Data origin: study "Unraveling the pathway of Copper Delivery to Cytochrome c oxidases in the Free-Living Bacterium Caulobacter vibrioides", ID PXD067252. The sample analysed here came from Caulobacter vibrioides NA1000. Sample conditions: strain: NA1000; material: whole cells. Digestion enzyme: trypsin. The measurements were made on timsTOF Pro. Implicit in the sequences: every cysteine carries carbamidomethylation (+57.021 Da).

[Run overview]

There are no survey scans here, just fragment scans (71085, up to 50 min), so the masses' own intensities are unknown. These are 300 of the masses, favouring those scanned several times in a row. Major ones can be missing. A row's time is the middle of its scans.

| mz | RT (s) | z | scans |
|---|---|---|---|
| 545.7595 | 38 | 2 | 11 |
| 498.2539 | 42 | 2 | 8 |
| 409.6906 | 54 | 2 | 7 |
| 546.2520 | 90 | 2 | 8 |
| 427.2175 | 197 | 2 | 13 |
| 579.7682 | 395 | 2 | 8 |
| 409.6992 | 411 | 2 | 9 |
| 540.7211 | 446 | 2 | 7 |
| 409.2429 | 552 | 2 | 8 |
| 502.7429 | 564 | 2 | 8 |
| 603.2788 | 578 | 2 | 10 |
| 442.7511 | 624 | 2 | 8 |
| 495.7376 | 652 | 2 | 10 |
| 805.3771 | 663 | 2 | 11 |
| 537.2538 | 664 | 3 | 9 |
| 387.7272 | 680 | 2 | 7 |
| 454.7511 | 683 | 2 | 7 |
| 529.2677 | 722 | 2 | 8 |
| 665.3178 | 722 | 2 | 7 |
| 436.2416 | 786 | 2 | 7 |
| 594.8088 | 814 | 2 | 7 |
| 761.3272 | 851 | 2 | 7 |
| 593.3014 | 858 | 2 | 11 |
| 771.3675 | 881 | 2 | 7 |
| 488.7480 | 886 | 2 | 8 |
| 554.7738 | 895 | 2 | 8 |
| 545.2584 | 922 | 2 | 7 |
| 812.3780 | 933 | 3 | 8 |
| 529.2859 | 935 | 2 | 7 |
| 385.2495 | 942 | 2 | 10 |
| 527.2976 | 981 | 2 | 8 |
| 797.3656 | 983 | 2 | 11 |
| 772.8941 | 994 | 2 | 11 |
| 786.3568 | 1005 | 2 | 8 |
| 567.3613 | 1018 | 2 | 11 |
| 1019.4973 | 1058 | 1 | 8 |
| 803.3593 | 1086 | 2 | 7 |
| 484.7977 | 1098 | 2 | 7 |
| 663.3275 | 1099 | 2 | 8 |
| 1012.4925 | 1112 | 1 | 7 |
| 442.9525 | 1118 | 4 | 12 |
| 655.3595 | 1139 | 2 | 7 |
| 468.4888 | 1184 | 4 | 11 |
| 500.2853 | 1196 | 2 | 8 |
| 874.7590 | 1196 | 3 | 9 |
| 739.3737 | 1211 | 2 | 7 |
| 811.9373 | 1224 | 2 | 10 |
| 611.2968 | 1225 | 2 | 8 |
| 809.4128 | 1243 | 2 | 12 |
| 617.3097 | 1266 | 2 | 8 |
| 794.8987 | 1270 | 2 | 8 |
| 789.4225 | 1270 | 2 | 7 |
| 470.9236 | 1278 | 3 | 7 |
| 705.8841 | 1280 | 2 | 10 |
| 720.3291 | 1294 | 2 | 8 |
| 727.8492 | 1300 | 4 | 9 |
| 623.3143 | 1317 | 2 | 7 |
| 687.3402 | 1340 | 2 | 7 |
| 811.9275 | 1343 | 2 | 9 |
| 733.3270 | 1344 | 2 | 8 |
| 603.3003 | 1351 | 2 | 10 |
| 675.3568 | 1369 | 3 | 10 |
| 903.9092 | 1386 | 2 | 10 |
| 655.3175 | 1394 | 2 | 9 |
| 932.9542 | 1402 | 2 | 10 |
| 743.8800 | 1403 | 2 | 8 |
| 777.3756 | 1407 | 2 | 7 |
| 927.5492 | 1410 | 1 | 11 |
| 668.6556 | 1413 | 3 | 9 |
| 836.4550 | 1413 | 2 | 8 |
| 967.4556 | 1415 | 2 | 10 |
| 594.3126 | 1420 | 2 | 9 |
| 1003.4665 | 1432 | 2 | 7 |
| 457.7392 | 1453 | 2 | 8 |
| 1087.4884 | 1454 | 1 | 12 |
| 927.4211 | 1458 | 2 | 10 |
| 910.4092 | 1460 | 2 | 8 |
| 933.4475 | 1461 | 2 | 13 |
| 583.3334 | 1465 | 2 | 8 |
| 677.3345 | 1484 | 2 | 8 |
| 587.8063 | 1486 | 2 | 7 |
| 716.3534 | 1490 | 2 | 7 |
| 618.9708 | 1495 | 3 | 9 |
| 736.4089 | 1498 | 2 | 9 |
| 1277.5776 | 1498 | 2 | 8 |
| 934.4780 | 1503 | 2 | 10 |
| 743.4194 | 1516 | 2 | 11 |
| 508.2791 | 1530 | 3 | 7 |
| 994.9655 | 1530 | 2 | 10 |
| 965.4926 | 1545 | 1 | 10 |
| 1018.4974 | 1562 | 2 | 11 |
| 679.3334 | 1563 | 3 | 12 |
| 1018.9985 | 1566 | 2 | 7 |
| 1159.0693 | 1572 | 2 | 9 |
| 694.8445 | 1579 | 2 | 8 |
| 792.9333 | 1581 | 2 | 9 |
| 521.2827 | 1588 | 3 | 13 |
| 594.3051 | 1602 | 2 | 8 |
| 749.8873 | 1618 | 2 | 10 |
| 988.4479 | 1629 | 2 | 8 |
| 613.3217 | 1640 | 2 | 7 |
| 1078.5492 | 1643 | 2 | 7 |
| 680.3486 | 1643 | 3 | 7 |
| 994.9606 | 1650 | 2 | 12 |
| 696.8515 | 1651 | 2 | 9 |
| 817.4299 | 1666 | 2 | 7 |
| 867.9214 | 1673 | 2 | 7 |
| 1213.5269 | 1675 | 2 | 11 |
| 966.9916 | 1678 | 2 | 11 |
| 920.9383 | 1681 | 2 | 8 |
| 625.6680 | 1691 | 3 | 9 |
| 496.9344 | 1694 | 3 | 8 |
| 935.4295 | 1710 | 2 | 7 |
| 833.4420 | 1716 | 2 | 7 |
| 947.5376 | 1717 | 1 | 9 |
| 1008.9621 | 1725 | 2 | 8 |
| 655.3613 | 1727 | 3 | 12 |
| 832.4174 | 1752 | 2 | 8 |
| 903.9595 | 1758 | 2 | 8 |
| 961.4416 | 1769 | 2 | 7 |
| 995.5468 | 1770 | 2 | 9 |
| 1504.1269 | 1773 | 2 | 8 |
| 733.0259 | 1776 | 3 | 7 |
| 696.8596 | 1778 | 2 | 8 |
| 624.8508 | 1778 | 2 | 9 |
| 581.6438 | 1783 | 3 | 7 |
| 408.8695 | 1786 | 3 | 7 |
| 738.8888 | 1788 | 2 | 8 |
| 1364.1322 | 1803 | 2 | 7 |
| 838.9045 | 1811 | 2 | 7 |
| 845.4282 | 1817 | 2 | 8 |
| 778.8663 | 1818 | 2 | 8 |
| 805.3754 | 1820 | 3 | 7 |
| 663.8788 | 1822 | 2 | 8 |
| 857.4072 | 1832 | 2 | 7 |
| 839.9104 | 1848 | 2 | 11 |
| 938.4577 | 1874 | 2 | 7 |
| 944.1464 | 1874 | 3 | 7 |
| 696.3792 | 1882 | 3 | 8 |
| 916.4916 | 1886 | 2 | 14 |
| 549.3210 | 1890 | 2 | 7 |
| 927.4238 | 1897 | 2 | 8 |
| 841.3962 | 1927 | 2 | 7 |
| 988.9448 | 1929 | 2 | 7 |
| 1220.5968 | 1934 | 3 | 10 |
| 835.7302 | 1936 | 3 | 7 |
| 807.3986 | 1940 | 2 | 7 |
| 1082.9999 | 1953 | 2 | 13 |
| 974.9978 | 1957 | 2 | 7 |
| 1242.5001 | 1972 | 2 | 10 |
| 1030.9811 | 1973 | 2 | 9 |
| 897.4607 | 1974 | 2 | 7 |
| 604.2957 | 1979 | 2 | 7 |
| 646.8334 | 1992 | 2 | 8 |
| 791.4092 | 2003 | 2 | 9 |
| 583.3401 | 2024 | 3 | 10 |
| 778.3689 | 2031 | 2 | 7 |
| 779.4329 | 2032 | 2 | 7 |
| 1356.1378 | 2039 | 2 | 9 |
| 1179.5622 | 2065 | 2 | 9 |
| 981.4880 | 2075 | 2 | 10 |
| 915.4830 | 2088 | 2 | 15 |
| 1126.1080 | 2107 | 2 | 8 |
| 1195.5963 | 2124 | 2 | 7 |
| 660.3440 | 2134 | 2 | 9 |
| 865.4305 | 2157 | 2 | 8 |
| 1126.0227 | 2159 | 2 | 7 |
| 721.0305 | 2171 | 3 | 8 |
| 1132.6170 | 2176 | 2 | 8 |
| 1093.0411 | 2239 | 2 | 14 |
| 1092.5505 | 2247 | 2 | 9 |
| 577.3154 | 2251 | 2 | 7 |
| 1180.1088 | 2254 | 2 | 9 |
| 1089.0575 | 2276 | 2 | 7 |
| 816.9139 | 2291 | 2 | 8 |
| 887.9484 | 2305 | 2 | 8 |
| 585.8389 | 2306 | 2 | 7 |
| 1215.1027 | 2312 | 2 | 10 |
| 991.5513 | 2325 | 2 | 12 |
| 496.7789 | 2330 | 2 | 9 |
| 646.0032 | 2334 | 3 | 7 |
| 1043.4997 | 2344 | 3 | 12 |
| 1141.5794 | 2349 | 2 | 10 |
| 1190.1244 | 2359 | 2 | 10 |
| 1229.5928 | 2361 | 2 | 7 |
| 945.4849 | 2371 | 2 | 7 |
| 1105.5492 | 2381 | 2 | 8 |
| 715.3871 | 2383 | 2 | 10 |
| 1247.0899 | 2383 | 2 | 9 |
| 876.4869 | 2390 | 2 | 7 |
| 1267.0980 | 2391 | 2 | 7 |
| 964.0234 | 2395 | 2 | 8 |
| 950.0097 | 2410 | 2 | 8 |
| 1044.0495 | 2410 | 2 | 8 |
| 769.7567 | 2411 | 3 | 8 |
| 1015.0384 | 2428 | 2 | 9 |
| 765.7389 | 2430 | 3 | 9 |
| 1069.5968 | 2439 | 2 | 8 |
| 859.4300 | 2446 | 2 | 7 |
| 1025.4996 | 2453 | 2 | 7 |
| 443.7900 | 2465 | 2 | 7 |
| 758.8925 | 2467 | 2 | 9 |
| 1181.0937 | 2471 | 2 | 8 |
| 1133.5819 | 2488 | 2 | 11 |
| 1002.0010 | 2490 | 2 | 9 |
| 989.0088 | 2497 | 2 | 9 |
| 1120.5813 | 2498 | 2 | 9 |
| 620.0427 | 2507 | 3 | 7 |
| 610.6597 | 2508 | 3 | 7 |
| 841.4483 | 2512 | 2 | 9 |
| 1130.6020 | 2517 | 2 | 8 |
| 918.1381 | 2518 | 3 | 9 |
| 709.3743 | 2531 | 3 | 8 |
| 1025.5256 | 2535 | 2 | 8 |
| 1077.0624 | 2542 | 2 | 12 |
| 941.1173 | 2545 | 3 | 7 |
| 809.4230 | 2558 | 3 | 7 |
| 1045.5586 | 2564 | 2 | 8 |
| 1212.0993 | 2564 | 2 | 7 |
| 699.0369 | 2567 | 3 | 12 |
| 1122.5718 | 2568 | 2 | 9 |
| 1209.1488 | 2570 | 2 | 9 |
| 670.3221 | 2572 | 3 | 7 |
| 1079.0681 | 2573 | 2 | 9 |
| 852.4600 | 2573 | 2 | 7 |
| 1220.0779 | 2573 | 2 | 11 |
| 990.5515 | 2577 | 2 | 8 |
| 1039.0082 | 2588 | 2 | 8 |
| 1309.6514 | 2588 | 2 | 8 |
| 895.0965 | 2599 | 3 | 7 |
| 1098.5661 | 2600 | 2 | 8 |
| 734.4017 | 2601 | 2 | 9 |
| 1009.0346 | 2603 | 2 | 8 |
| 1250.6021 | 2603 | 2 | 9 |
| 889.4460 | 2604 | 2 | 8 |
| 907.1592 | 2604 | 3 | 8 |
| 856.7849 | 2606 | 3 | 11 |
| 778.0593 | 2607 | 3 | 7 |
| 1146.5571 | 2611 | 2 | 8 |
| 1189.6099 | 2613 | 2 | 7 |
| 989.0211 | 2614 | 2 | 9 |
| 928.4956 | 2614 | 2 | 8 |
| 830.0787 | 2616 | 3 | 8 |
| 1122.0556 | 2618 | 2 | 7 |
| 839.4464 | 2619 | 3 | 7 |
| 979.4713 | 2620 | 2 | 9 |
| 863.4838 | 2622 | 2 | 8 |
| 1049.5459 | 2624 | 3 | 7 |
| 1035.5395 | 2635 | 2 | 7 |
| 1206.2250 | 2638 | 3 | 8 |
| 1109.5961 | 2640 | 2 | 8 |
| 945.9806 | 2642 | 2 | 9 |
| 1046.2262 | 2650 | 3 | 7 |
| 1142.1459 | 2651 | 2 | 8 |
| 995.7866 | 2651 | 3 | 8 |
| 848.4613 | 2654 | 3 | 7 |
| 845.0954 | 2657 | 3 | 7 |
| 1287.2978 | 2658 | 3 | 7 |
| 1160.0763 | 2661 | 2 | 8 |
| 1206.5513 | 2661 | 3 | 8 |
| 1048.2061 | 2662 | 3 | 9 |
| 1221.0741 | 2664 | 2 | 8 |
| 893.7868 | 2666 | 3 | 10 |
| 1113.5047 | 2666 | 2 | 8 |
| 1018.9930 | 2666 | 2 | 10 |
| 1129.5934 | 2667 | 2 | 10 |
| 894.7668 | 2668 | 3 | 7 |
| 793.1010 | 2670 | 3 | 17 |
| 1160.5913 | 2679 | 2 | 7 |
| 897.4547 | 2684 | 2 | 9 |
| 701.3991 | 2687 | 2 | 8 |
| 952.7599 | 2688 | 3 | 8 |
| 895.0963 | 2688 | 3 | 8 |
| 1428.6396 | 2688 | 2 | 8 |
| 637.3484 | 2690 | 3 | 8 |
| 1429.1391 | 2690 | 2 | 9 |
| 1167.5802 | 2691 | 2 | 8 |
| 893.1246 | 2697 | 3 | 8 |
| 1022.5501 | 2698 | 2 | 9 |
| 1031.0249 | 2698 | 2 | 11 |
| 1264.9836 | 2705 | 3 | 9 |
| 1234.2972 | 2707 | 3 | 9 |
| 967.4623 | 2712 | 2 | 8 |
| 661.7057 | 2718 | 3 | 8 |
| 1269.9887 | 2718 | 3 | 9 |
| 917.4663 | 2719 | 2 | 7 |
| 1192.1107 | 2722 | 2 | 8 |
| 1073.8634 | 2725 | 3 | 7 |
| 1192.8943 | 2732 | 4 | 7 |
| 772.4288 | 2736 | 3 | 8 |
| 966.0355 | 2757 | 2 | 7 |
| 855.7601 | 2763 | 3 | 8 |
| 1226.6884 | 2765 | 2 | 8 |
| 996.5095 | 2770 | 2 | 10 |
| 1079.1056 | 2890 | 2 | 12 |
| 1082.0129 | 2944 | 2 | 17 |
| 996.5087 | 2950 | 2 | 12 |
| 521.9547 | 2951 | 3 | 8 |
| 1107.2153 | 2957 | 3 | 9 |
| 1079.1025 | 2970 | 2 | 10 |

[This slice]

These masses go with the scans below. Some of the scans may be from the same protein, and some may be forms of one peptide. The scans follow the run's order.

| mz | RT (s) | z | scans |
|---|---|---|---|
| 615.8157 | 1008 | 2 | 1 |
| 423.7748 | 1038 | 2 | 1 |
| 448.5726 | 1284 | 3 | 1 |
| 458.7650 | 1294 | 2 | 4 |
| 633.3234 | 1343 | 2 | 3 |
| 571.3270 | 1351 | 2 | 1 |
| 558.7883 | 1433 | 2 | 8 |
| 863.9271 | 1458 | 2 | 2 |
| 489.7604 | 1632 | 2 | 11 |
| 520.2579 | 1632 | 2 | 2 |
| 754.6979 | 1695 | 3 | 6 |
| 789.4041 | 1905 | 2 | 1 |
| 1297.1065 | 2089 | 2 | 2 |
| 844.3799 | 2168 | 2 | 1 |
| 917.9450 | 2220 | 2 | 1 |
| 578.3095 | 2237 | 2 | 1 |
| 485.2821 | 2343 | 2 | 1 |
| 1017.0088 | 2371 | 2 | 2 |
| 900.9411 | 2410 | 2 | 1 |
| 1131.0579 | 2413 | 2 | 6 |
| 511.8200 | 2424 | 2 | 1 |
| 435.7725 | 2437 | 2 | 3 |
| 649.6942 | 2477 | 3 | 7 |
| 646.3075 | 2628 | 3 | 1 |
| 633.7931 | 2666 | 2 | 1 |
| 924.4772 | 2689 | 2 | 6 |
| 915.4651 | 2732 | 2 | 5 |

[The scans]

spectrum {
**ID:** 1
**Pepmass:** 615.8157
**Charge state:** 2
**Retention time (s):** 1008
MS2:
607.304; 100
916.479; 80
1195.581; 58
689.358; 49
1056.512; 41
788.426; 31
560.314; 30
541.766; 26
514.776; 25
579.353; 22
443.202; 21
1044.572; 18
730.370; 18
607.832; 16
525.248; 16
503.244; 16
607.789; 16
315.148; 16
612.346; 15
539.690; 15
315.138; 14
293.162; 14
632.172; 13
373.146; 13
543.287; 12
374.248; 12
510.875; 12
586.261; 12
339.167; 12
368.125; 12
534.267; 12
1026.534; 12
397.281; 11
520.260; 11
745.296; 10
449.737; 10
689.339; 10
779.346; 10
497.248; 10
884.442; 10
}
Likeliest peptide: WQQVEADKAR
Est. probability: 0.99
Alternatives: -
From: Trigger factor (tig, B8GX17)
Labelled peaks:
| m/z | ion |
|---|---|
| 374.25 | y3 |
| 560.31 | y5 |
| 689.36 | y6 |
| 788.43 | y7 |
| 916.48 | y8 |
| 315.15 | b2 |
| 443.20 | b3 |
| 1056.51 | b9 |
| 543.29 | y5-17 |
| 449.74 | y8-18^2 |
| 1026.53 | y9-18 |
| 525.25 | b4-17 |
| 607.30 | p-17^2 |

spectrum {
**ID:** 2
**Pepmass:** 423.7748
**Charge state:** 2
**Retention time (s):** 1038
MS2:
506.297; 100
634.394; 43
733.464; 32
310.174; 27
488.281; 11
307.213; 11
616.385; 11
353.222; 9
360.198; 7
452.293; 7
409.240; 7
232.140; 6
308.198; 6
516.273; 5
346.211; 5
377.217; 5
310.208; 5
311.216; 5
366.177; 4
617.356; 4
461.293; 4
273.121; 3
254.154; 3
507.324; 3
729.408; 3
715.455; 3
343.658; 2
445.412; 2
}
Likeliest peptide: LVKPVYK
Est. probability: 0.99
Alternatives: -
From: Trigger factor (tig, B8GX17)
Labelled peaks:
| m/z | ion |
|---|---|
| 310.17 | y2 |
| 409.24 | y3 |
| 506.30 | y4 |
| 634.39 | y5 |
| 733.46 | y6 |
| 617.36 | y5-17 |

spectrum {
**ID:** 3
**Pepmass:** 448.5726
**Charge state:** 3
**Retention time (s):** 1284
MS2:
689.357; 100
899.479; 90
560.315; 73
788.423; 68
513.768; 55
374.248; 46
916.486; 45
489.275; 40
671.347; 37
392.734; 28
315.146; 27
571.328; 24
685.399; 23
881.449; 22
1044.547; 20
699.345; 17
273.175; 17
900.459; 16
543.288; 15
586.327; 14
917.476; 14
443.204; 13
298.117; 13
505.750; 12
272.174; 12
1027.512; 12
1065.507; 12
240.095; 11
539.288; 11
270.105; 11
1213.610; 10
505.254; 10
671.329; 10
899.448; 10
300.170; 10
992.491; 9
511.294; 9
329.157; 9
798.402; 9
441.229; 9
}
Against scan 1, the neutral mass is about 113.08 Da heavier. Recurring here: scan 1's y3, y5, y6, y7 and y8.
Likeliest peptide: IWQQVEADKAR
Est. probability: 0.99
Alternatives: -
From: Trigger factor (tig, B8GX17)
Labelled peaks:
| m/z | ion |
|---|---|
| 374.25 | y3 |
| 489.28 | y4 |
| 560.32 | y5 |
| 689.36 | y6 |
| 788.42 | y7 |
| 916.49 | y8 |
| 1044.55 | y9 |
| 300.17 | b2 |
| 543.29 | y5-17 |
| 671.35 | y6-18 |
| 899.45 | y8-17 |
| 1027.51 | y9-17 |
| 513.77 | y9-18^2 |
| 1213.61 | y10-17 |
| 272.17 | a2 |
| 315.15 | int(WQ) |
| 443.20 | int(WQQ) |

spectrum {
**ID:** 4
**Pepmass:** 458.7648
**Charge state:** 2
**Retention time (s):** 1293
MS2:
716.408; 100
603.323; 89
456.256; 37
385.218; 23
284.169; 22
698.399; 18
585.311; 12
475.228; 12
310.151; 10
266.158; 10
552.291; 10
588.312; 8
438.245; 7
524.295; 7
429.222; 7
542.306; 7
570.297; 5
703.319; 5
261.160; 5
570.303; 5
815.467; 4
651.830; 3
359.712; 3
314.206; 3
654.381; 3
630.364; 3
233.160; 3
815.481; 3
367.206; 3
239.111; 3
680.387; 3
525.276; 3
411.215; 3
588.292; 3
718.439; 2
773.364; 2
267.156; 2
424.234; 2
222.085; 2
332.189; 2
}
Likeliest peptide: TVIFATHK
Est. probability: 0.99
Alternatives: -
From: Type I protein secretion ATP-binding protein RsaD (rsaD, A0A0H3C5F7)
Labelled peaks:
| m/z | ion |
|---|---|
| 284.17 | y2 |
| 385.22 | y3 |
| 456.26 | y4 |
| 603.32 | y5 |
| 716.41 | y6 |
| 815.48 | y7 |
| 314.21 | b3 |
| 266.16 | y2-18 |
| 367.21 | y3-18 |
| 438.25 | y4-18 |
| 585.31 | y5-18 |
| 698.40 | y6-18 |
| 239.11 | int(TH) |
| 261.16 | int(IF) |
| 310.15 | int(ATH) |

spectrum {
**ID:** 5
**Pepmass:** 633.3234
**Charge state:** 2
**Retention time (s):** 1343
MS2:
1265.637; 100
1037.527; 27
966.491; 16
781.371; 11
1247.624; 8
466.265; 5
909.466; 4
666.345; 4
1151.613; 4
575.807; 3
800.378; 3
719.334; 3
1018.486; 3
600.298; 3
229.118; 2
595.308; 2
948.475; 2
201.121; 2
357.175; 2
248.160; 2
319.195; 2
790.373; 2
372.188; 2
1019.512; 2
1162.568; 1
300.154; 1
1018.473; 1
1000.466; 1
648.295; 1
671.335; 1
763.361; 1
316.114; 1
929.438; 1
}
Likeliest peptide: DLAGKDAEFATK
Est. probability: 0.99
Alternatives: -
From: Trigger factor (tig, B8GX17)
Labelled peaks:
| m/z | ion |
|---|---|
| 248.16 | y2 |
| 319.20 | y3 |
| 466.27 | y4 |
| 595.31 | y5 |
| 666.35 | y6 |
| 781.37 | y7 |
| 909.47 | y8 |
| 966.49 | y9 |
| 1037.53 | y10 |
| 575.81 | y11^2 |
| 229.12 | b2 |
| 300.15 | b3 |
| 357.18 | b4 |
| 600.30 | b6 |
| 671.34 | b7 |
| 800.38 | b8 |
| 1018.49 | b10 |
| 763.36 | y7-18 |
| 948.48 | y9-18 |
| 1019.51 | y10-18 |
| 929.44 | b9-18 |
| 1000.47 | b10-18 |
| 201.12 | a2 |
| 1265.64 | p |
| 316.11 | int(DAE) |
| 372.19 | int(AGKD) |

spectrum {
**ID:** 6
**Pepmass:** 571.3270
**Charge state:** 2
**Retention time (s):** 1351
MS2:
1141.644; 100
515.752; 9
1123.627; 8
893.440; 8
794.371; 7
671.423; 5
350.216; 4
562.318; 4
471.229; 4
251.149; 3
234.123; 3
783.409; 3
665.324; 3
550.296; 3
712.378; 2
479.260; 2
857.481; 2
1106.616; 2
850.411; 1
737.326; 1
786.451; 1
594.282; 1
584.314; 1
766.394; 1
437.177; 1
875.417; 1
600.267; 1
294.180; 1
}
Likeliest peptide: QRADLQAALR
Est. probability: 0.90
Alternatives: -
From: Trigger factor (tig, B8GX17)
Labelled peaks:
| m/z | ion |
|---|---|
| 671.42 | y6 |
| 786.45 | y7 |
| 857.48 | y8 |
| 471.23 | b4 |
| 584.31 | b5 |
| 712.38 | b6 |
| 783.41 | b7 |
| 562.32 | p-18^2 |
| 1141.64 | p |

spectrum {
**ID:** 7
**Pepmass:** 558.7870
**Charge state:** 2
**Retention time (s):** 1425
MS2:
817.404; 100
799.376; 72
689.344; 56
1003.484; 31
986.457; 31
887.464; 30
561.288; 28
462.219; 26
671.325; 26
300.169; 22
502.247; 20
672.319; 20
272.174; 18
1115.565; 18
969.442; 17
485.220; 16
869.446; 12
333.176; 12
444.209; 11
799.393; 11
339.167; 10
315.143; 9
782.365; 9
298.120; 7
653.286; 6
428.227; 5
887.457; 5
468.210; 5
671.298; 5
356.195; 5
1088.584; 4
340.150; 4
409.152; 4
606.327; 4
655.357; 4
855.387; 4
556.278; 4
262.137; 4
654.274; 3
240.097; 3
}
Relative to scan 3, the neutral mass is about 227.14 Da lighter. The peaks in common include that scan's b2. Moved by the same mass: that scan's y4 to 262.14 (y2 here), y5 to 333.18 (y3 here), y6 to 462.22 (y4 here), y7 to 561.29 (y5 here), y8 to 689.34 (y6 here).
Likeliest peptide: IWQQVEADK
Est. probability: 0.99
Alternatives: -
From: Trigger factor (tig, B8GX17)
Labelled peaks:
| m/z | ion |
|---|---|
| 262.14 | y2 |
| 333.18 | y3 |
| 462.22 | y4 |
| 561.29 | y5 |
| 689.34 | y6 |
| 817.40 | y7 |
| 1003.48 | y8 |
| 502.25 | y8^2 |
| 300.17 | b2 |
| 428.23 | b3 |
| 655.36 | b5 |
| 444.21 | y4-18 |
| 671.33 | y6-18 |
| 672.32 | y6-17 |
| 799.39 | y7-18 |
| 986.46 | y8-17 |
| 272.17 | a2 |
| 315.14 | int(WQ) |

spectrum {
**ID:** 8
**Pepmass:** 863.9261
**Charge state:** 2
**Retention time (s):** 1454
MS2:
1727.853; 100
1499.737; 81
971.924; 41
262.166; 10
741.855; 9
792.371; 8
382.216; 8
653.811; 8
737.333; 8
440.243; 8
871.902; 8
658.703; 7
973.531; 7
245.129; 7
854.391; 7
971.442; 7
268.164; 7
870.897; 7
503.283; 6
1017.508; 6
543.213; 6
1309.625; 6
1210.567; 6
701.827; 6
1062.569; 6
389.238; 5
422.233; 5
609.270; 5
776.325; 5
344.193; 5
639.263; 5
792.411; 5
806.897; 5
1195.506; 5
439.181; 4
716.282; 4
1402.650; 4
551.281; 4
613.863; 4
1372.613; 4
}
Likeliest peptide: GGLPPEDAEKTEDQLK
Est. probability: 0.90
Alternatives: -
From: Trigger factor (tig, B8GX17)
Labelled peaks:
| m/z | ion |
|---|---|
| 503.28 | y4 |
| 1402.65 | y12 |
| 701.83 | y12^2 |
| 1499.74 | y13 |
| 806.90 | y14^2 |
| 422.23 | b5 |
| 551.28 | b6 |
| 737.33 | b8 |
| 741.86 | y13-17^2 |
| 268.16 | int(GLP) |

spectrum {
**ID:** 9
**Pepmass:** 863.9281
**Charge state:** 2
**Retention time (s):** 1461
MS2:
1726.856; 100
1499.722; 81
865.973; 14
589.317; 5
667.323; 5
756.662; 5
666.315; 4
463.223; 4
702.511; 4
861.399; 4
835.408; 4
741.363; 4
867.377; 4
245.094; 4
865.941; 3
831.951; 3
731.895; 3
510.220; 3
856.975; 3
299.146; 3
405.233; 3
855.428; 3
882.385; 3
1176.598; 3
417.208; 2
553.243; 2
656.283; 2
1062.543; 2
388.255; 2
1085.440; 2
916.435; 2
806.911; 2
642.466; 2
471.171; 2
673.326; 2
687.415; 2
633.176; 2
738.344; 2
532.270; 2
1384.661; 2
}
Likeliest peptide: GGLPPEDAEKTEDQLK
Est. probability: 0.90
Alternatives: -
From: Trigger factor (tig, B8GX17)
Labelled peaks:
| m/z | ion |
|---|---|
| 388.26 | y3 |
| 1499.72 | y13 |
| 806.91 | y14^2 |
| 835.41 | y15^2 |
| 666.32 | b7 |
| 1384.66 | y12-18 |
| 741.36 | y13-18^2 |
| 855.43 | p-17^2 |
| 1726.86 | p |
| 510.22 | int(PPEDA) |

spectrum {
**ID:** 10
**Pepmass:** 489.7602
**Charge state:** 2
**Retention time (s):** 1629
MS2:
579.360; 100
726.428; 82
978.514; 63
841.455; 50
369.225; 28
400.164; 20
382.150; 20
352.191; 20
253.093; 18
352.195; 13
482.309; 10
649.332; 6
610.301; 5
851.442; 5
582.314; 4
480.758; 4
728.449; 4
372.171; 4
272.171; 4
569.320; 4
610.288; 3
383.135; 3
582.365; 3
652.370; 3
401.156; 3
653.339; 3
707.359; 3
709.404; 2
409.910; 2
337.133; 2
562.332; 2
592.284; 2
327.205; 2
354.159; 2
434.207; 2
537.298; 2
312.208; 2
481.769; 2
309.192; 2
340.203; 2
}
Likeliest peptide: HDFPLPPR
Est. probability: 0.99
Alternatives: -
From: Trigger factor (tig, B8GX17)
Labelled peaks:
| m/z | ion |
|---|---|
| 272.17 | y2 |
| 369.23 | y3 |
| 482.31 | y4 |
| 579.36 | y5 |
| 726.43 | y6 |
| 841.46 | y7 |
| 253.09 | b2 |
| 400.16 | b3 |
| 610.30 | b5 |
| 707.36 | b6 |
| 352.20 | y3-17 |
| 562.33 | y5-17 |
| 709.40 | y6-17 |
| 382.15 | b3-18 |
| 592.28 | b5-18 |
| 372.17 | a3 |
| 480.76 | p-18^2 |
| 978.51 | p |

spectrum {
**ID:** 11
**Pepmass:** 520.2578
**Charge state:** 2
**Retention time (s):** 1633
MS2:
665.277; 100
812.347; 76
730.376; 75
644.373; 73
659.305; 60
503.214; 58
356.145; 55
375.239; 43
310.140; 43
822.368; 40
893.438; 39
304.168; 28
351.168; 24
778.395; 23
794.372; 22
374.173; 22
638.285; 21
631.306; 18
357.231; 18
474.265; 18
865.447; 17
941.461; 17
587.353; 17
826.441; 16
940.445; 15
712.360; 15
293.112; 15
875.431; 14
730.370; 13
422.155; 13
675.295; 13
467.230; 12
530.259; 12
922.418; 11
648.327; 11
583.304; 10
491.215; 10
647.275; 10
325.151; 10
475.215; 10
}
Likeliest peptide: VKFPEEYQ
Est. probability: 0.99
Alternatives: -
From: Trigger factor (tig, B8GX17)
Labelled peaks:
| m/z | ion |
|---|---|
| 310.14 | y2 |
| 665.28 | y5 |
| 812.35 | y6 |
| 940.45 | y7 |
| 375.24 | b3 |
| 730.38 | b6 |
| 893.44 | b7 |
| 293.11 | y2-17 |
| 422.16 | y3-17 |
| 357.23 | b3-18 |
| 712.36 | b6-18 |
| 875.43 | b7-18 |
| 865.45 | a7 |
| 356.15 | int(PEE) |
| 374.17 | int(FPE) |
| 503.21 | int(FPEE) |

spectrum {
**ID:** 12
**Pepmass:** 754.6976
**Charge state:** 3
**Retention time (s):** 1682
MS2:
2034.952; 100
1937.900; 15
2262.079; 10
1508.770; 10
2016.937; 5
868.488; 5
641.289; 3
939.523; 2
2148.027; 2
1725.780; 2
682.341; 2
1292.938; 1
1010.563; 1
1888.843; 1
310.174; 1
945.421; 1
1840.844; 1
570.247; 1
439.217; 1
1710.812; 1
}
Likeliest peptide: GGLPPEDAEKTEDQLKDEYK
Est. probability: 0.90
Alternatives: -
From: Trigger factor (tig, B8GX17)
Labelled peaks:
| m/z | ion |
|---|---|
| 310.17 | y2 |
| 439.22 | y3 |
| 682.34 | y5 |
| 1840.84 | y15 |
| 1937.90 | y16 |
| 2034.95 | y17 |
| 2148.03 | y18 |
| 2016.94 | y17-18 |
| 2262.08 | p |
Probable co-eluting peptide: APDSGAAAPPVIDTAR (2+), giving b8 641.29, y8 868.49, y9 939.52, y10 1010.56

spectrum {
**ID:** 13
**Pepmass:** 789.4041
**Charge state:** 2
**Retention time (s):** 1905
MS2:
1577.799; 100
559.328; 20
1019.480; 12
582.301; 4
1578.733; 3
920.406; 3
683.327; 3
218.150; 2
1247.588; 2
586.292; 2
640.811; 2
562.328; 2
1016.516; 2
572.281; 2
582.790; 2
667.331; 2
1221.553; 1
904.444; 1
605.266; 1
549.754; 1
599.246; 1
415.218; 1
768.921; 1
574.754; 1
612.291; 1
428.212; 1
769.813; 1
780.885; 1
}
Likeliest peptide: VISDFGERDPMLAK
Est. probability: 0.99
Alternatives: -
From: Type I protein secretion ATP-binding protein RsaD (rsaD, A0A0H3C5F7)
Labelled peaks:
| m/z | ion |
|---|---|
| 218.15 | y2 |
| 559.33 | y5 |
| 1016.52 | y9 |
| 582.30 | y10^2 |
| 683.33 | y12^2 |
| 415.22 | b4 |
| 904.44 | b8 |
| 1019.48 | b9 |
| 780.89 | p-17^2 |
| 1577.80 | p |

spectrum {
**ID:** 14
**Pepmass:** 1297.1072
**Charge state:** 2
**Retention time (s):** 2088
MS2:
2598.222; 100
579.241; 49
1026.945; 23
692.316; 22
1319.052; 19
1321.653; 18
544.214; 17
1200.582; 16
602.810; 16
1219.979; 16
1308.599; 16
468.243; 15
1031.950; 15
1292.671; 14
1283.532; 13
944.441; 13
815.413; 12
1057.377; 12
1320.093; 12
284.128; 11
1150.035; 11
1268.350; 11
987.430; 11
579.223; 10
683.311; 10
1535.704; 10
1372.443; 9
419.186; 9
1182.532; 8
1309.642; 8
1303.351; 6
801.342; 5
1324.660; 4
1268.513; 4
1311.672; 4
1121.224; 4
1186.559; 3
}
Likeliest peptide: IEEKEVSKDELLEEDDLPEGYGG
Est. probability: 0.60
Alternatives: -
From: Trigger factor (tig, B8GX17), if the peptide is right
Labelled peaks:
| m/z | ion |
|---|---|
| 579.24 | y6 |
| 692.32 | y7 |
| 1535.70 | y14 |
| 815.41 | b7 |

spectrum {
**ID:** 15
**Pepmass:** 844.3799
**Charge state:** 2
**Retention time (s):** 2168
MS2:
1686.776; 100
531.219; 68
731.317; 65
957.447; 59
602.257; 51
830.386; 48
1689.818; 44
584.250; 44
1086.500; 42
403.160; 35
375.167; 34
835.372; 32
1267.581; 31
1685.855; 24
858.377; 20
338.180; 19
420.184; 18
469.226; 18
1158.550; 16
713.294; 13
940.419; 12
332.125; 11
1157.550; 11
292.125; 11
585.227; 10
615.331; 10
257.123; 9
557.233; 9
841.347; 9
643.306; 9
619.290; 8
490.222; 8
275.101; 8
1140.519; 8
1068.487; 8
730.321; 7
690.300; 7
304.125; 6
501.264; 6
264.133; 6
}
Likeliest peptide: (-17.03)-QYGAQAQQVFDMYR
Est. probability: 0.99
Alternatives: -
From: Trigger factor (tig, B8GX17)
Labelled peaks:
| m/z | ion |
|---|---|
| 338.18 | y2 |
| 469.23 | y3 |
| 584.25 | y4 |
| 731.32 | y5 |
| 830.39 | y6 |
| 1086.50 | y8 |
| 1157.55 | y9 |
| 643.31 | y10^2 |
| 275.10 | b2 |
| 332.13 | b3 |
| 403.16 | b4 |
| 531.22 | b5 |
| 602.26 | b6 |
| 730.32 | b7 |
| 858.38 | b8 |
| 957.45 | b9 |
| 1068.49 | y8-18 |
| 1140.52 | y9-17 |
| 1267.58 | y10-18 |
| 585.23 | b6-17 |
| 713.29 | b7-17 |
| 841.35 | b8-17 |
| 940.42 | b9-17 |
| 304.13 | a3 |
| 375.17 | a4 |
| 835.37 | p-18^2 |
| 257.12 | int(QQ) |

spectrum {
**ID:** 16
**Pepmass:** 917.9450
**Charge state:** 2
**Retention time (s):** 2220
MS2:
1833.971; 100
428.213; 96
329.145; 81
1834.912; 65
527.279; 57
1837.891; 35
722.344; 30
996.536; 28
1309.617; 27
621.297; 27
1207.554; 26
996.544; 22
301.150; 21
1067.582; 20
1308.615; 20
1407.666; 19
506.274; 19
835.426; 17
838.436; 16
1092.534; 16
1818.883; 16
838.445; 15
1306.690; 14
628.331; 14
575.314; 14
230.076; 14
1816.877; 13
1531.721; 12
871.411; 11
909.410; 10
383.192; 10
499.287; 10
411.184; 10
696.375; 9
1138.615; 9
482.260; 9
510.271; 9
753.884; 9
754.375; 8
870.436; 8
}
Likeliest peptide: NDVVVTDQELTDAIM(+15.99)R
Est. probability: 0.99
Alternatives: -
From: Trigger factor (tig, B8GX17)
Labelled peaks:
| m/z | ion |
|---|---|
| 506.27 | y4 |
| 621.30 | y5 |
| 722.34 | y6 |
| 835.43 | y7 |
| 1092.53 | y9 |
| 1207.55 | y10 |
| 1308.62 | y11 |
| 1407.67 | y12 |
| 753.88 | y13^2 |
| 230.08 | b2 |
| 329.15 | b3 |
| 428.21 | b4 |
| 527.28 | b5 |
| 628.33 | b6 |
| 871.41 | b8 |
| 411.18 | b4-17 |
| 301.15 | a3 |
| 499.29 | a5 |
| 1309.62 | y11 iso1 |
Probable co-eluting peptide: ALGQTGPAAAPPNLDALTR (2+), giving y5 575.31, b10 838.44, y9 996.54, y10 1067.58, y11 1138.62

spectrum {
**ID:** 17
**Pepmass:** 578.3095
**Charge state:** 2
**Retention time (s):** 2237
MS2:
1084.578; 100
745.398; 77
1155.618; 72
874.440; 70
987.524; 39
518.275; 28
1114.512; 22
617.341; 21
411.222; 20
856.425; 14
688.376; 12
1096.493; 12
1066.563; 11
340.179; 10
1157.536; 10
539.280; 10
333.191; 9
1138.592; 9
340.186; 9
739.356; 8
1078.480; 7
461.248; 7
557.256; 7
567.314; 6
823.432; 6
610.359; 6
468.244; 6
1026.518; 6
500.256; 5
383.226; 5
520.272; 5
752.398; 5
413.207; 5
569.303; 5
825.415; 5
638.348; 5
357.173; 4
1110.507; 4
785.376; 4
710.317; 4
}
Likeliest peptide: APIEGAVGQWK
Est. probability: 0.99
Alternatives: -
From: Type I protein secretion ATP-binding protein RsaD (rsaD, A0A0H3C5F7)
Labelled peaks:
| m/z | ion |
|---|---|
| 333.19 | y2 |
| 461.25 | y3 |
| 518.28 | y4 |
| 617.34 | y5 |
| 688.38 | y6 |
| 745.40 | y7 |
| 874.44 | y8 |
| 987.52 | y9 |
| 1084.58 | y10 |
| 411.22 | b4 |
| 468.24 | b5 |
| 539.28 | b6 |
| 638.35 | b7 |
| 823.43 | b9 |
| 856.43 | y8-18 |
| 1066.56 | y10-18 |
| 383.23 | a4 |
| 610.36 | a7 |
| 569.30 | p-18^2 |
| 1155.62 | p |
| 340.19 | int(PIE) |
| 357.17 | int(EGAV) |
| 567.31 | int(PIEGAV) |

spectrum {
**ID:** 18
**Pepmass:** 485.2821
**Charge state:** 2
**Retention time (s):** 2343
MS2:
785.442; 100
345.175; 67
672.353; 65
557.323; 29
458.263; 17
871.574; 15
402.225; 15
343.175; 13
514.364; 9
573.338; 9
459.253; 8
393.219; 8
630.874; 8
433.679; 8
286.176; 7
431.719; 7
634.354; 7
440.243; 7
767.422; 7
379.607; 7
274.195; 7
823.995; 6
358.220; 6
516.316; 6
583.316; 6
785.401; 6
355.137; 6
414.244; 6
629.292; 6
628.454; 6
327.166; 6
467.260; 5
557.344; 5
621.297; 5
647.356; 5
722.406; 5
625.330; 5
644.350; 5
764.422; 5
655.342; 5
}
Likeliest peptide: ALLDVLDT(-18.01)K
Est. probability: 0.50
Alternatives: ALLDVLD(-18.01)TK 0.40
Localization is not certain.
From: Trigger factor (tig, B8GX17)
Labelled peaks under the best match:
| m/z | ion |
|---|---|
| 345.18 | y3 |
| 458.26 | y4 |
| 557.32 | y5 |
| 672.35 | y6 |
| 785.44 | y7 |
| 393.22 | y7^2 |
| 327.17 | y3-18 |
| 440.24 | y4-18 |
| 655.34 | y6-17 |
| 767.42 | y7-18 |
| 722.41 | b7-18 |

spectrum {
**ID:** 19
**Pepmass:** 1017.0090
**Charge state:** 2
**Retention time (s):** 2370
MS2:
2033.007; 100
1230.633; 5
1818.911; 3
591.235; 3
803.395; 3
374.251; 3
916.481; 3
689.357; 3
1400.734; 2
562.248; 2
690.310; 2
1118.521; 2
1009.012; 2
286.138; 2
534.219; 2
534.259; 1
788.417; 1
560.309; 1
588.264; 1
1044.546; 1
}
Against scan 3, this peptide measures about 689.31 Da heavier. Shared peaks include that scan's y3, y5, y6, y7, y8 and y9.
Likeliest peptide: VDAEFAGIWQQVEADKAR
Est. probability: 0.99
Alternatives: -
From: Trigger factor (tig, B8GX17)
Labelled peaks:
| m/z | ion |
|---|---|
| 374.25 | y3 |
| 560.31 | y5 |
| 689.36 | y6 |
| 788.42 | y7 |
| 916.48 | y8 |
| 1044.55 | y9 |
| 1230.63 | y10 |
| 1400.73 | y12 |
| 1818.91 | y16 |
| 286.14 | b3 |
| 562.25 | b5 |
| 690.31 | b7 |
| 803.40 | b8 |
| 534.26 | a5 |
| 2033.01 | p |

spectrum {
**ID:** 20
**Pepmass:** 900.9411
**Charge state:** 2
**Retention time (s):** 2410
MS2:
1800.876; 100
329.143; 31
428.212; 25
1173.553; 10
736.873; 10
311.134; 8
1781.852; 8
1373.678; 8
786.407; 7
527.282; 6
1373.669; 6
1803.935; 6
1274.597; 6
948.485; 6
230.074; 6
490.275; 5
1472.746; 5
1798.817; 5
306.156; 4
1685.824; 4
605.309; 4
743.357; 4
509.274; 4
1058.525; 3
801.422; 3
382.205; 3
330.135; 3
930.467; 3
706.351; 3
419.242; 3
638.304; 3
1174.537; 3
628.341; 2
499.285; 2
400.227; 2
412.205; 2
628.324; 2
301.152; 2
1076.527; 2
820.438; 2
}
Likeliest peptide: unassigned

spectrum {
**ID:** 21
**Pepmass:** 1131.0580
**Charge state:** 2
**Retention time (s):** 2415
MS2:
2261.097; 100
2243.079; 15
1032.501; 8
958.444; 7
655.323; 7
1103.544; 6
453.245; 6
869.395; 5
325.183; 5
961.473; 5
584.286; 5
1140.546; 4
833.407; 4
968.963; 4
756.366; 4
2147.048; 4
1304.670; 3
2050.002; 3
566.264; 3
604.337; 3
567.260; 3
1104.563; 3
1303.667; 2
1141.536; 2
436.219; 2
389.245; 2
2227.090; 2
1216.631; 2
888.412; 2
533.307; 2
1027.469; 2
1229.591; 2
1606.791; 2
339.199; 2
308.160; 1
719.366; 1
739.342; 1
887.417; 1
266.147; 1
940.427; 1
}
Likeliest peptide: NPIQMATMASIAAQNDAGSTLR
Est. probability: 0.99
Alternatives: -
From: Type I protein secretion ATP-binding protein RsaD (rsaD, A0A0H3C5F7)
Labelled peaks:
| m/z | ion |
|---|---|
| 389.25 | y3 |
| 533.31 | y5 |
| 604.34 | y6 |
| 719.37 | y7 |
| 833.41 | y8 |
| 961.47 | y9 |
| 1032.50 | y10 |
| 1103.54 | y11 |
| 1216.63 | y12 |
| 1303.67 | y13 |
| 1606.79 | y16 |
| 968.96 | y19^2 |
| 2050.00 | y20 |
| 2147.05 | y21 |
| 325.18 | b3 |
| 453.25 | b4 |
| 584.29 | b5 |
| 655.32 | b6 |
| 756.37 | b7 |
| 887.42 | b8 |
| 958.44 | b9 |
| 1229.59 | b12 |
| 308.16 | b3-17 |
| 436.22 | b4-17 |
| 567.26 | b5-17 |
| 739.34 | b7-17 |
| 869.40 | b8-18 |
| 940.43 | b9-18 |
| 1027.47 | b10-18 |
| 1140.55 | b11-18 |
| 1141.54 | b11-17 |
| 2261.10 | p |
| 1304.67 | y13 iso1 |

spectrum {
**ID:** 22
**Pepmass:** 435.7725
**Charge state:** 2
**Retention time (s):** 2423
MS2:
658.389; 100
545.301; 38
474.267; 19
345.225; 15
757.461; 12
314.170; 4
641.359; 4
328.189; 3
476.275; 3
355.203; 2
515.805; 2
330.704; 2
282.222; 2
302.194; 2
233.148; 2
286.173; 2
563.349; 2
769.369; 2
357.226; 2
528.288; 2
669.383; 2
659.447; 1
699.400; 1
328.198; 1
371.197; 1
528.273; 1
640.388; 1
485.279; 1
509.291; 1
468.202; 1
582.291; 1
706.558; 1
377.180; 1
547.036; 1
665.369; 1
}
Likeliest peptide: LVLAEIGR
Est. probability: 0.99
Alternatives: -
From: Trigger factor (tig, B8GX17)
Labelled peaks:
| m/z | ion |
|---|---|
| 345.23 | y3 |
| 474.27 | y4 |
| 545.30 | y5 |
| 658.39 | y6 |
| 757.46 | y7 |
| 328.20 | y3-17 |
| 528.27 | y5-17 |
| 641.36 | y6-17 |
| 314.17 | int(LAE) |

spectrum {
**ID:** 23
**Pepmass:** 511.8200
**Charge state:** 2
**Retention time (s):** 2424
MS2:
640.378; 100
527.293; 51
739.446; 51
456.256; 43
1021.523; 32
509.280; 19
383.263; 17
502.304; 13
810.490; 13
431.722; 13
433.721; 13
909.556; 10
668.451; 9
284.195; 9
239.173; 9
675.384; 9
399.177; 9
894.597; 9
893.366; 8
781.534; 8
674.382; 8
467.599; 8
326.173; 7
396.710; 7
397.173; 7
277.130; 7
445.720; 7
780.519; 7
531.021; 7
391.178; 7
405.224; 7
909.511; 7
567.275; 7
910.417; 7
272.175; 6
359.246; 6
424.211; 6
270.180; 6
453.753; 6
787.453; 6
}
Likeliest peptide: LGLVLAE(-18.01)IGR
Est. probability: 0.85
Alternatives: -
From: Trigger factor (tig, B8GX17)
Labelled peaks:
| m/z | ion |
|---|---|
| 456.26 | y4 |
| 527.29 | y5 |
| 640.38 | y6 |
| 739.45 | y7 |
| 909.56 | y9 |
| 284.20 | b3 |
| 383.26 | b4 |
| 509.28 | y5-18 |
| 270.18 | int(GLV) |

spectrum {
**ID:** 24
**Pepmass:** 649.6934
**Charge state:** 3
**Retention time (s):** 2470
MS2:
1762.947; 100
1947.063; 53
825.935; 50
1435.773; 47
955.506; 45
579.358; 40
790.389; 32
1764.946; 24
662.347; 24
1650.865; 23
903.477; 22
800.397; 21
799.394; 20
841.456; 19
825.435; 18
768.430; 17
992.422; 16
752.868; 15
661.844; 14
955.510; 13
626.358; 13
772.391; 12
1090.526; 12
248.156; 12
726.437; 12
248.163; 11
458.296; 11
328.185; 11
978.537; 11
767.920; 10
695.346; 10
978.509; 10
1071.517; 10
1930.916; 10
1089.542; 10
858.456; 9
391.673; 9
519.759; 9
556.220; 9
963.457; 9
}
Likeliest peptide: ALLDVLDTKHDFPLPPR
Est. probability: 0.99
Alternatives: -
From: Trigger factor (tig, B8GX17)
Labelled peaks:
| m/z | ion |
|---|---|
| 579.36 | y5 |
| 726.44 | y6 |
| 978.51 | y8 |
| 661.84 | y11^2 |
| 1435.77 | y12 |
| 767.92 | y13^2 |
| 825.44 | y14^2 |
| 1762.95 | y15 |
| 841.46 | b8 |
| 1947.06 | p |
| 328.19 | int(LDV) |

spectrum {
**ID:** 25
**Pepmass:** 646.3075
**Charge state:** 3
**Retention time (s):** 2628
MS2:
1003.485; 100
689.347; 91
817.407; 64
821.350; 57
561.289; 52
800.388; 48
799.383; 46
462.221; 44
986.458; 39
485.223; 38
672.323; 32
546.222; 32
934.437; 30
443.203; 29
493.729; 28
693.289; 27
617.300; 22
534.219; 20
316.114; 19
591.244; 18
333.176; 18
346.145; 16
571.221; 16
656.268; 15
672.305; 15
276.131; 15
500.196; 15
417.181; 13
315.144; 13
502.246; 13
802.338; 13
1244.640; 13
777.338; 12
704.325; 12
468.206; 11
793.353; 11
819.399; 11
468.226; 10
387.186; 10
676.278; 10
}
Compared with scan 7, this peptide measures about 820.34 Da heavier. Recurring here: scan 7's y3, y4, y5, y6, y7, y8 and y8^2.
Likeliest peptide: MVDAEFAGIWQQVEADK
Est. probability: 0.99
Alternatives: -
From: Trigger factor (tig, B8GX17)
Labelled peaks:
| m/z | ion |
|---|---|
| 333.18 | y3 |
| 462.22 | y4 |
| 561.29 | y5 |
| 689.35 | y6 |
| 817.41 | y7 |
| 1003.49 | y8 |
| 502.25 | y8^2 |
| 1244.64 | y11 |
| 346.15 | b3 |
| 417.18 | b4 |
| 546.22 | b5 |
| 693.29 | b6 |
| 821.35 | b8 |
| 934.44 | b9 |
| 672.32 | y6-17 |
| 986.46 | y8-17 |
| 493.73 | y8-17^2 |
| 793.35 | a8 |
| 315.14 | int(WQ) |
| 316.11 | int(DAE) |
| 443.20 | int(WQQ) |

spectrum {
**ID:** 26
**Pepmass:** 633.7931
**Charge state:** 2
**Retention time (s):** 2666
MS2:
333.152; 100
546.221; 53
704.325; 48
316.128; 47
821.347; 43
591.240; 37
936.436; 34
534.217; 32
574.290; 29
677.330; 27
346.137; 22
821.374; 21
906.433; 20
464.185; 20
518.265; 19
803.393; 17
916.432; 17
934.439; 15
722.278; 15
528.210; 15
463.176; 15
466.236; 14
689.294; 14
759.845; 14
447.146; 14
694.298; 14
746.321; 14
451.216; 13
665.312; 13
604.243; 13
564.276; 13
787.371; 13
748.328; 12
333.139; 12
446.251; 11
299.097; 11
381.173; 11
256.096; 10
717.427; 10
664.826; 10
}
Relative to scan 25, the neutral mass is about 670.33 Da lighter. Recurring here: that scan's b3, b5, b8 and b9. Shifted by that mass: that scan's y8 to 333.15 (y2 here).
Likeliest peptide: MVDAEFAGIWQ
Est. probability: 0.99
Alternatives: -
From: Trigger factor (tig, B8GX17)
Labelled peaks:
| m/z | ion |
|---|---|
| 333.15 | y2 |
| 574.29 | y5 |
| 346.14 | b3 |
| 546.22 | b5 |
| 821.35 | b8 |
| 934.44 | b9 |
| 316.13 | y2-17 |
| 704.33 | y6-17 |
| 528.21 | b5-18 |
| 746.32 | b7-18 |
| 916.43 | b9-18 |
| 906.43 | a9 |
| 463.18 | int(DAEF) |

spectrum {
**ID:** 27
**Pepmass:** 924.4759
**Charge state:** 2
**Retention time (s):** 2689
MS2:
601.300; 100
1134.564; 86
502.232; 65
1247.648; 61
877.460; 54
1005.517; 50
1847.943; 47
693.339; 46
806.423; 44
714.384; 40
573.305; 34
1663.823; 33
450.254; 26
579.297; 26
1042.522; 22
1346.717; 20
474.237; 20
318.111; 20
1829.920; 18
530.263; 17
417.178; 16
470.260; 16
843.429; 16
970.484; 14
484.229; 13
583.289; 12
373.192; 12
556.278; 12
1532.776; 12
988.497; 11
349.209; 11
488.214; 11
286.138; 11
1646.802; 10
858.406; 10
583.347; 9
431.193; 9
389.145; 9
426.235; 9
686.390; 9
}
Likeliest peptide: ALMGEVIEQALNETTTK
Est. probability: 0.99
Alternatives: -
From: Trigger factor (tig, B8GX17)
Labelled peaks:
| m/z | ion |
|---|---|
| 349.21 | y3 |
| 450.25 | y4 |
| 579.30 | y5 |
| 693.34 | y6 |
| 806.42 | y7 |
| 877.46 | y8 |
| 1005.52 | y9 |
| 1134.56 | y10 |
| 1247.65 | y11 |
| 1346.72 | y12 |
| 1532.78 | y14 |
| 1663.82 | y15 |
| 373.19 | b4 |
| 502.23 | b5 |
| 601.30 | b6 |
| 714.38 | b7 |
| 843.43 | b8 |
| 1042.52 | b10 |
| 988.50 | y9-17 |
| 1646.80 | y15-17 |
| 583.29 | b6-18 |
| 474.24 | a5 |
| 573.31 | a6 |
| 686.39 | a7 |
| 1847.94 | p |
| 286.14 | int(GEV) |
| 318.11 | int(MGE) |
| 417.18 | int(MGEV) |
| 431.19 | int(LMGE) |
| 470.26 | int(VIEQ) |

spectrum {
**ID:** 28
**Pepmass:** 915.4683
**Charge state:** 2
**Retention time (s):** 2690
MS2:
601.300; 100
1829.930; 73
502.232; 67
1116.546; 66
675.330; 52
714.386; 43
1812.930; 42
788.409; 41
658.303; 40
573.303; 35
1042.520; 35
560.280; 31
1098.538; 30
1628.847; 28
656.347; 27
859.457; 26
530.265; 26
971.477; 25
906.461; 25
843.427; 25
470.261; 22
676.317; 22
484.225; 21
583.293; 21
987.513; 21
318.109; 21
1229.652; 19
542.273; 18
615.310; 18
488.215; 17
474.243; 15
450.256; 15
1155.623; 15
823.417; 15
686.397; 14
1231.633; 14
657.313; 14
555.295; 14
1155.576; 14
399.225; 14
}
Against scan 27, the neutral mass is about 18.02 Da lighter. The peaks in common include scan 27's b5, b6, b7, b8, b10 and y4. Moved by the same mass: scan 27's y6 to 675.33, y7 to 788.41, y8 to 859.46, y9 to 987.51, y10 to 1116.55.
Likeliest peptide: ALMGEVIEQALNE(-18.01)TTTK
Est. probability: 0.70
Alternatives: ALMGEVIEQALNET(-18.01)TTK 0.05; ALMGEVIEQALNETT(-18.01)TK 0.05; ALMGEVIEQALNETTT(-18.01)K 0.05
Localization is not certain.
From: Trigger factor (tig, B8GX17)
Labelled peaks under the best match:
| m/z | ion |
|---|---|
| 450.26 | y4 |
| 675.33 | y6 |
| 788.41 | y7 |
| 859.46 | y8 |
| 987.51 | y9 |
| 1116.55 | y10 |
| 1229.65 | y11 |
| 615.31 | y11^2 |
| 823.42 | y15^2 |
| 502.23 | b5 |
| 601.30 | b6 |
| 714.39 | b7 |
| 843.43 | b8 |
| 971.48 | b9 |
| 1042.52 | b10 |
| 1155.62 | b11 |
| 657.31 | y6-18 |
| 658.30 | y6-17 |
| 1098.54 | y10-18 |
| 656.35 | y12-17^2 |
| 484.23 | b5-18 |
| 583.29 | b6-18 |
| 573.30 | a6 |
| 906.46 | p-18^2 |
| 1829.93 | p |
| 318.11 | int(MGE) |
| 399.23 | int(GEVI) |
| 470.26 | int(VIEQ) |

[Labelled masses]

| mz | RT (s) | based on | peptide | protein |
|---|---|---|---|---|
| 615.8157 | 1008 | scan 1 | WQQVEADKAR | tig |
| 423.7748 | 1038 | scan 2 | LVKPVYK | tig |
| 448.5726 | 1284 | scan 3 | IWQQVEADKAR | tig |
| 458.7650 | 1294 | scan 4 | TVIFATHK | rsaD |
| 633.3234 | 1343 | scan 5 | DLAGKDAEFATK | tig |
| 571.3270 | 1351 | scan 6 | QRADLQAALR | tig |
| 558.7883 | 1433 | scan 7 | IWQQVEADK | tig |
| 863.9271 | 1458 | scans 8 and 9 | GGLPPEDAEKTEDQLK | tig |
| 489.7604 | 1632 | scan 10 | HDFPLPPR | tig |
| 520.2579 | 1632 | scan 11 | VKFPEEYQ | tig |
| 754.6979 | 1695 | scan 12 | GGLPPEDAEKTEDQLKDEYK | tig |
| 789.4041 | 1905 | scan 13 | VISDFGERDPMLAK | rsaD |
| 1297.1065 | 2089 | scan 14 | IEEKEVSKDELLEEDDLPEGYGG (uncertain) | tig, if the peptide is right |
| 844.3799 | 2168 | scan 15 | (-17.03)-QYGAQAQQVFDMYR | tig |
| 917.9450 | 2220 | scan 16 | NDVVVTDQELTDAIM(+15.99)R | tig |
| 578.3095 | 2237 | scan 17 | APIEGAVGQWK | rsaD |
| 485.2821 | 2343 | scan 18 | ALLDVLDT(-18.01)K (site uncertain) | tig |
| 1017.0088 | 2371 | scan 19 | VDAEFAGIWQQVEADKAR | tig |
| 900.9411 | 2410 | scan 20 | no label | - |
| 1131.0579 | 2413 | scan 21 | NPIQMATMASIAAQNDAGSTLR | rsaD |
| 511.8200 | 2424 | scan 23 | LGLVLAE(-18.01)IGR | tig |
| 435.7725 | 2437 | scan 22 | LVLAEIGR | tig |
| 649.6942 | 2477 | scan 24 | ALLDVLDTKHDFPLPPR | tig |
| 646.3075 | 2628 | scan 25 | MVDAEFAGIWQQVEADK | tig |
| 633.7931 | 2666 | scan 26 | MVDAEFAGIWQ | tig |
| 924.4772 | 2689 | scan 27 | ALMGEVIEQALNETTTK | tig |
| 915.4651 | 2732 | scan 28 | ALMGEVIEQALNE(-18.01)TTTK (site uncertain) | tig |

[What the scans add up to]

- Scans 1, 2, 3, 5, 6, 7, 8, 9, 10, 11, 12, 15, 16, 18, 19, 22, 23, 24, 25, 26, 27 and 28: 20 peptides of Trigger factor (tig, B8GX17). These scans cover residues 61-77, 130-136, 223-230, 233-244, 295-350, 359-368, 370-385 and 389-412 of its 452 residues. Scan 14 may belong here too.
- Scans 4, 13, 17 and 21: 4 peptides of Type I protein secretion ATP-binding protein RsaD (rsaD, A0A0H3C5F7). These scans cover residues 180-201, 285-295, 518-525 and 542-555 of its 578 residues.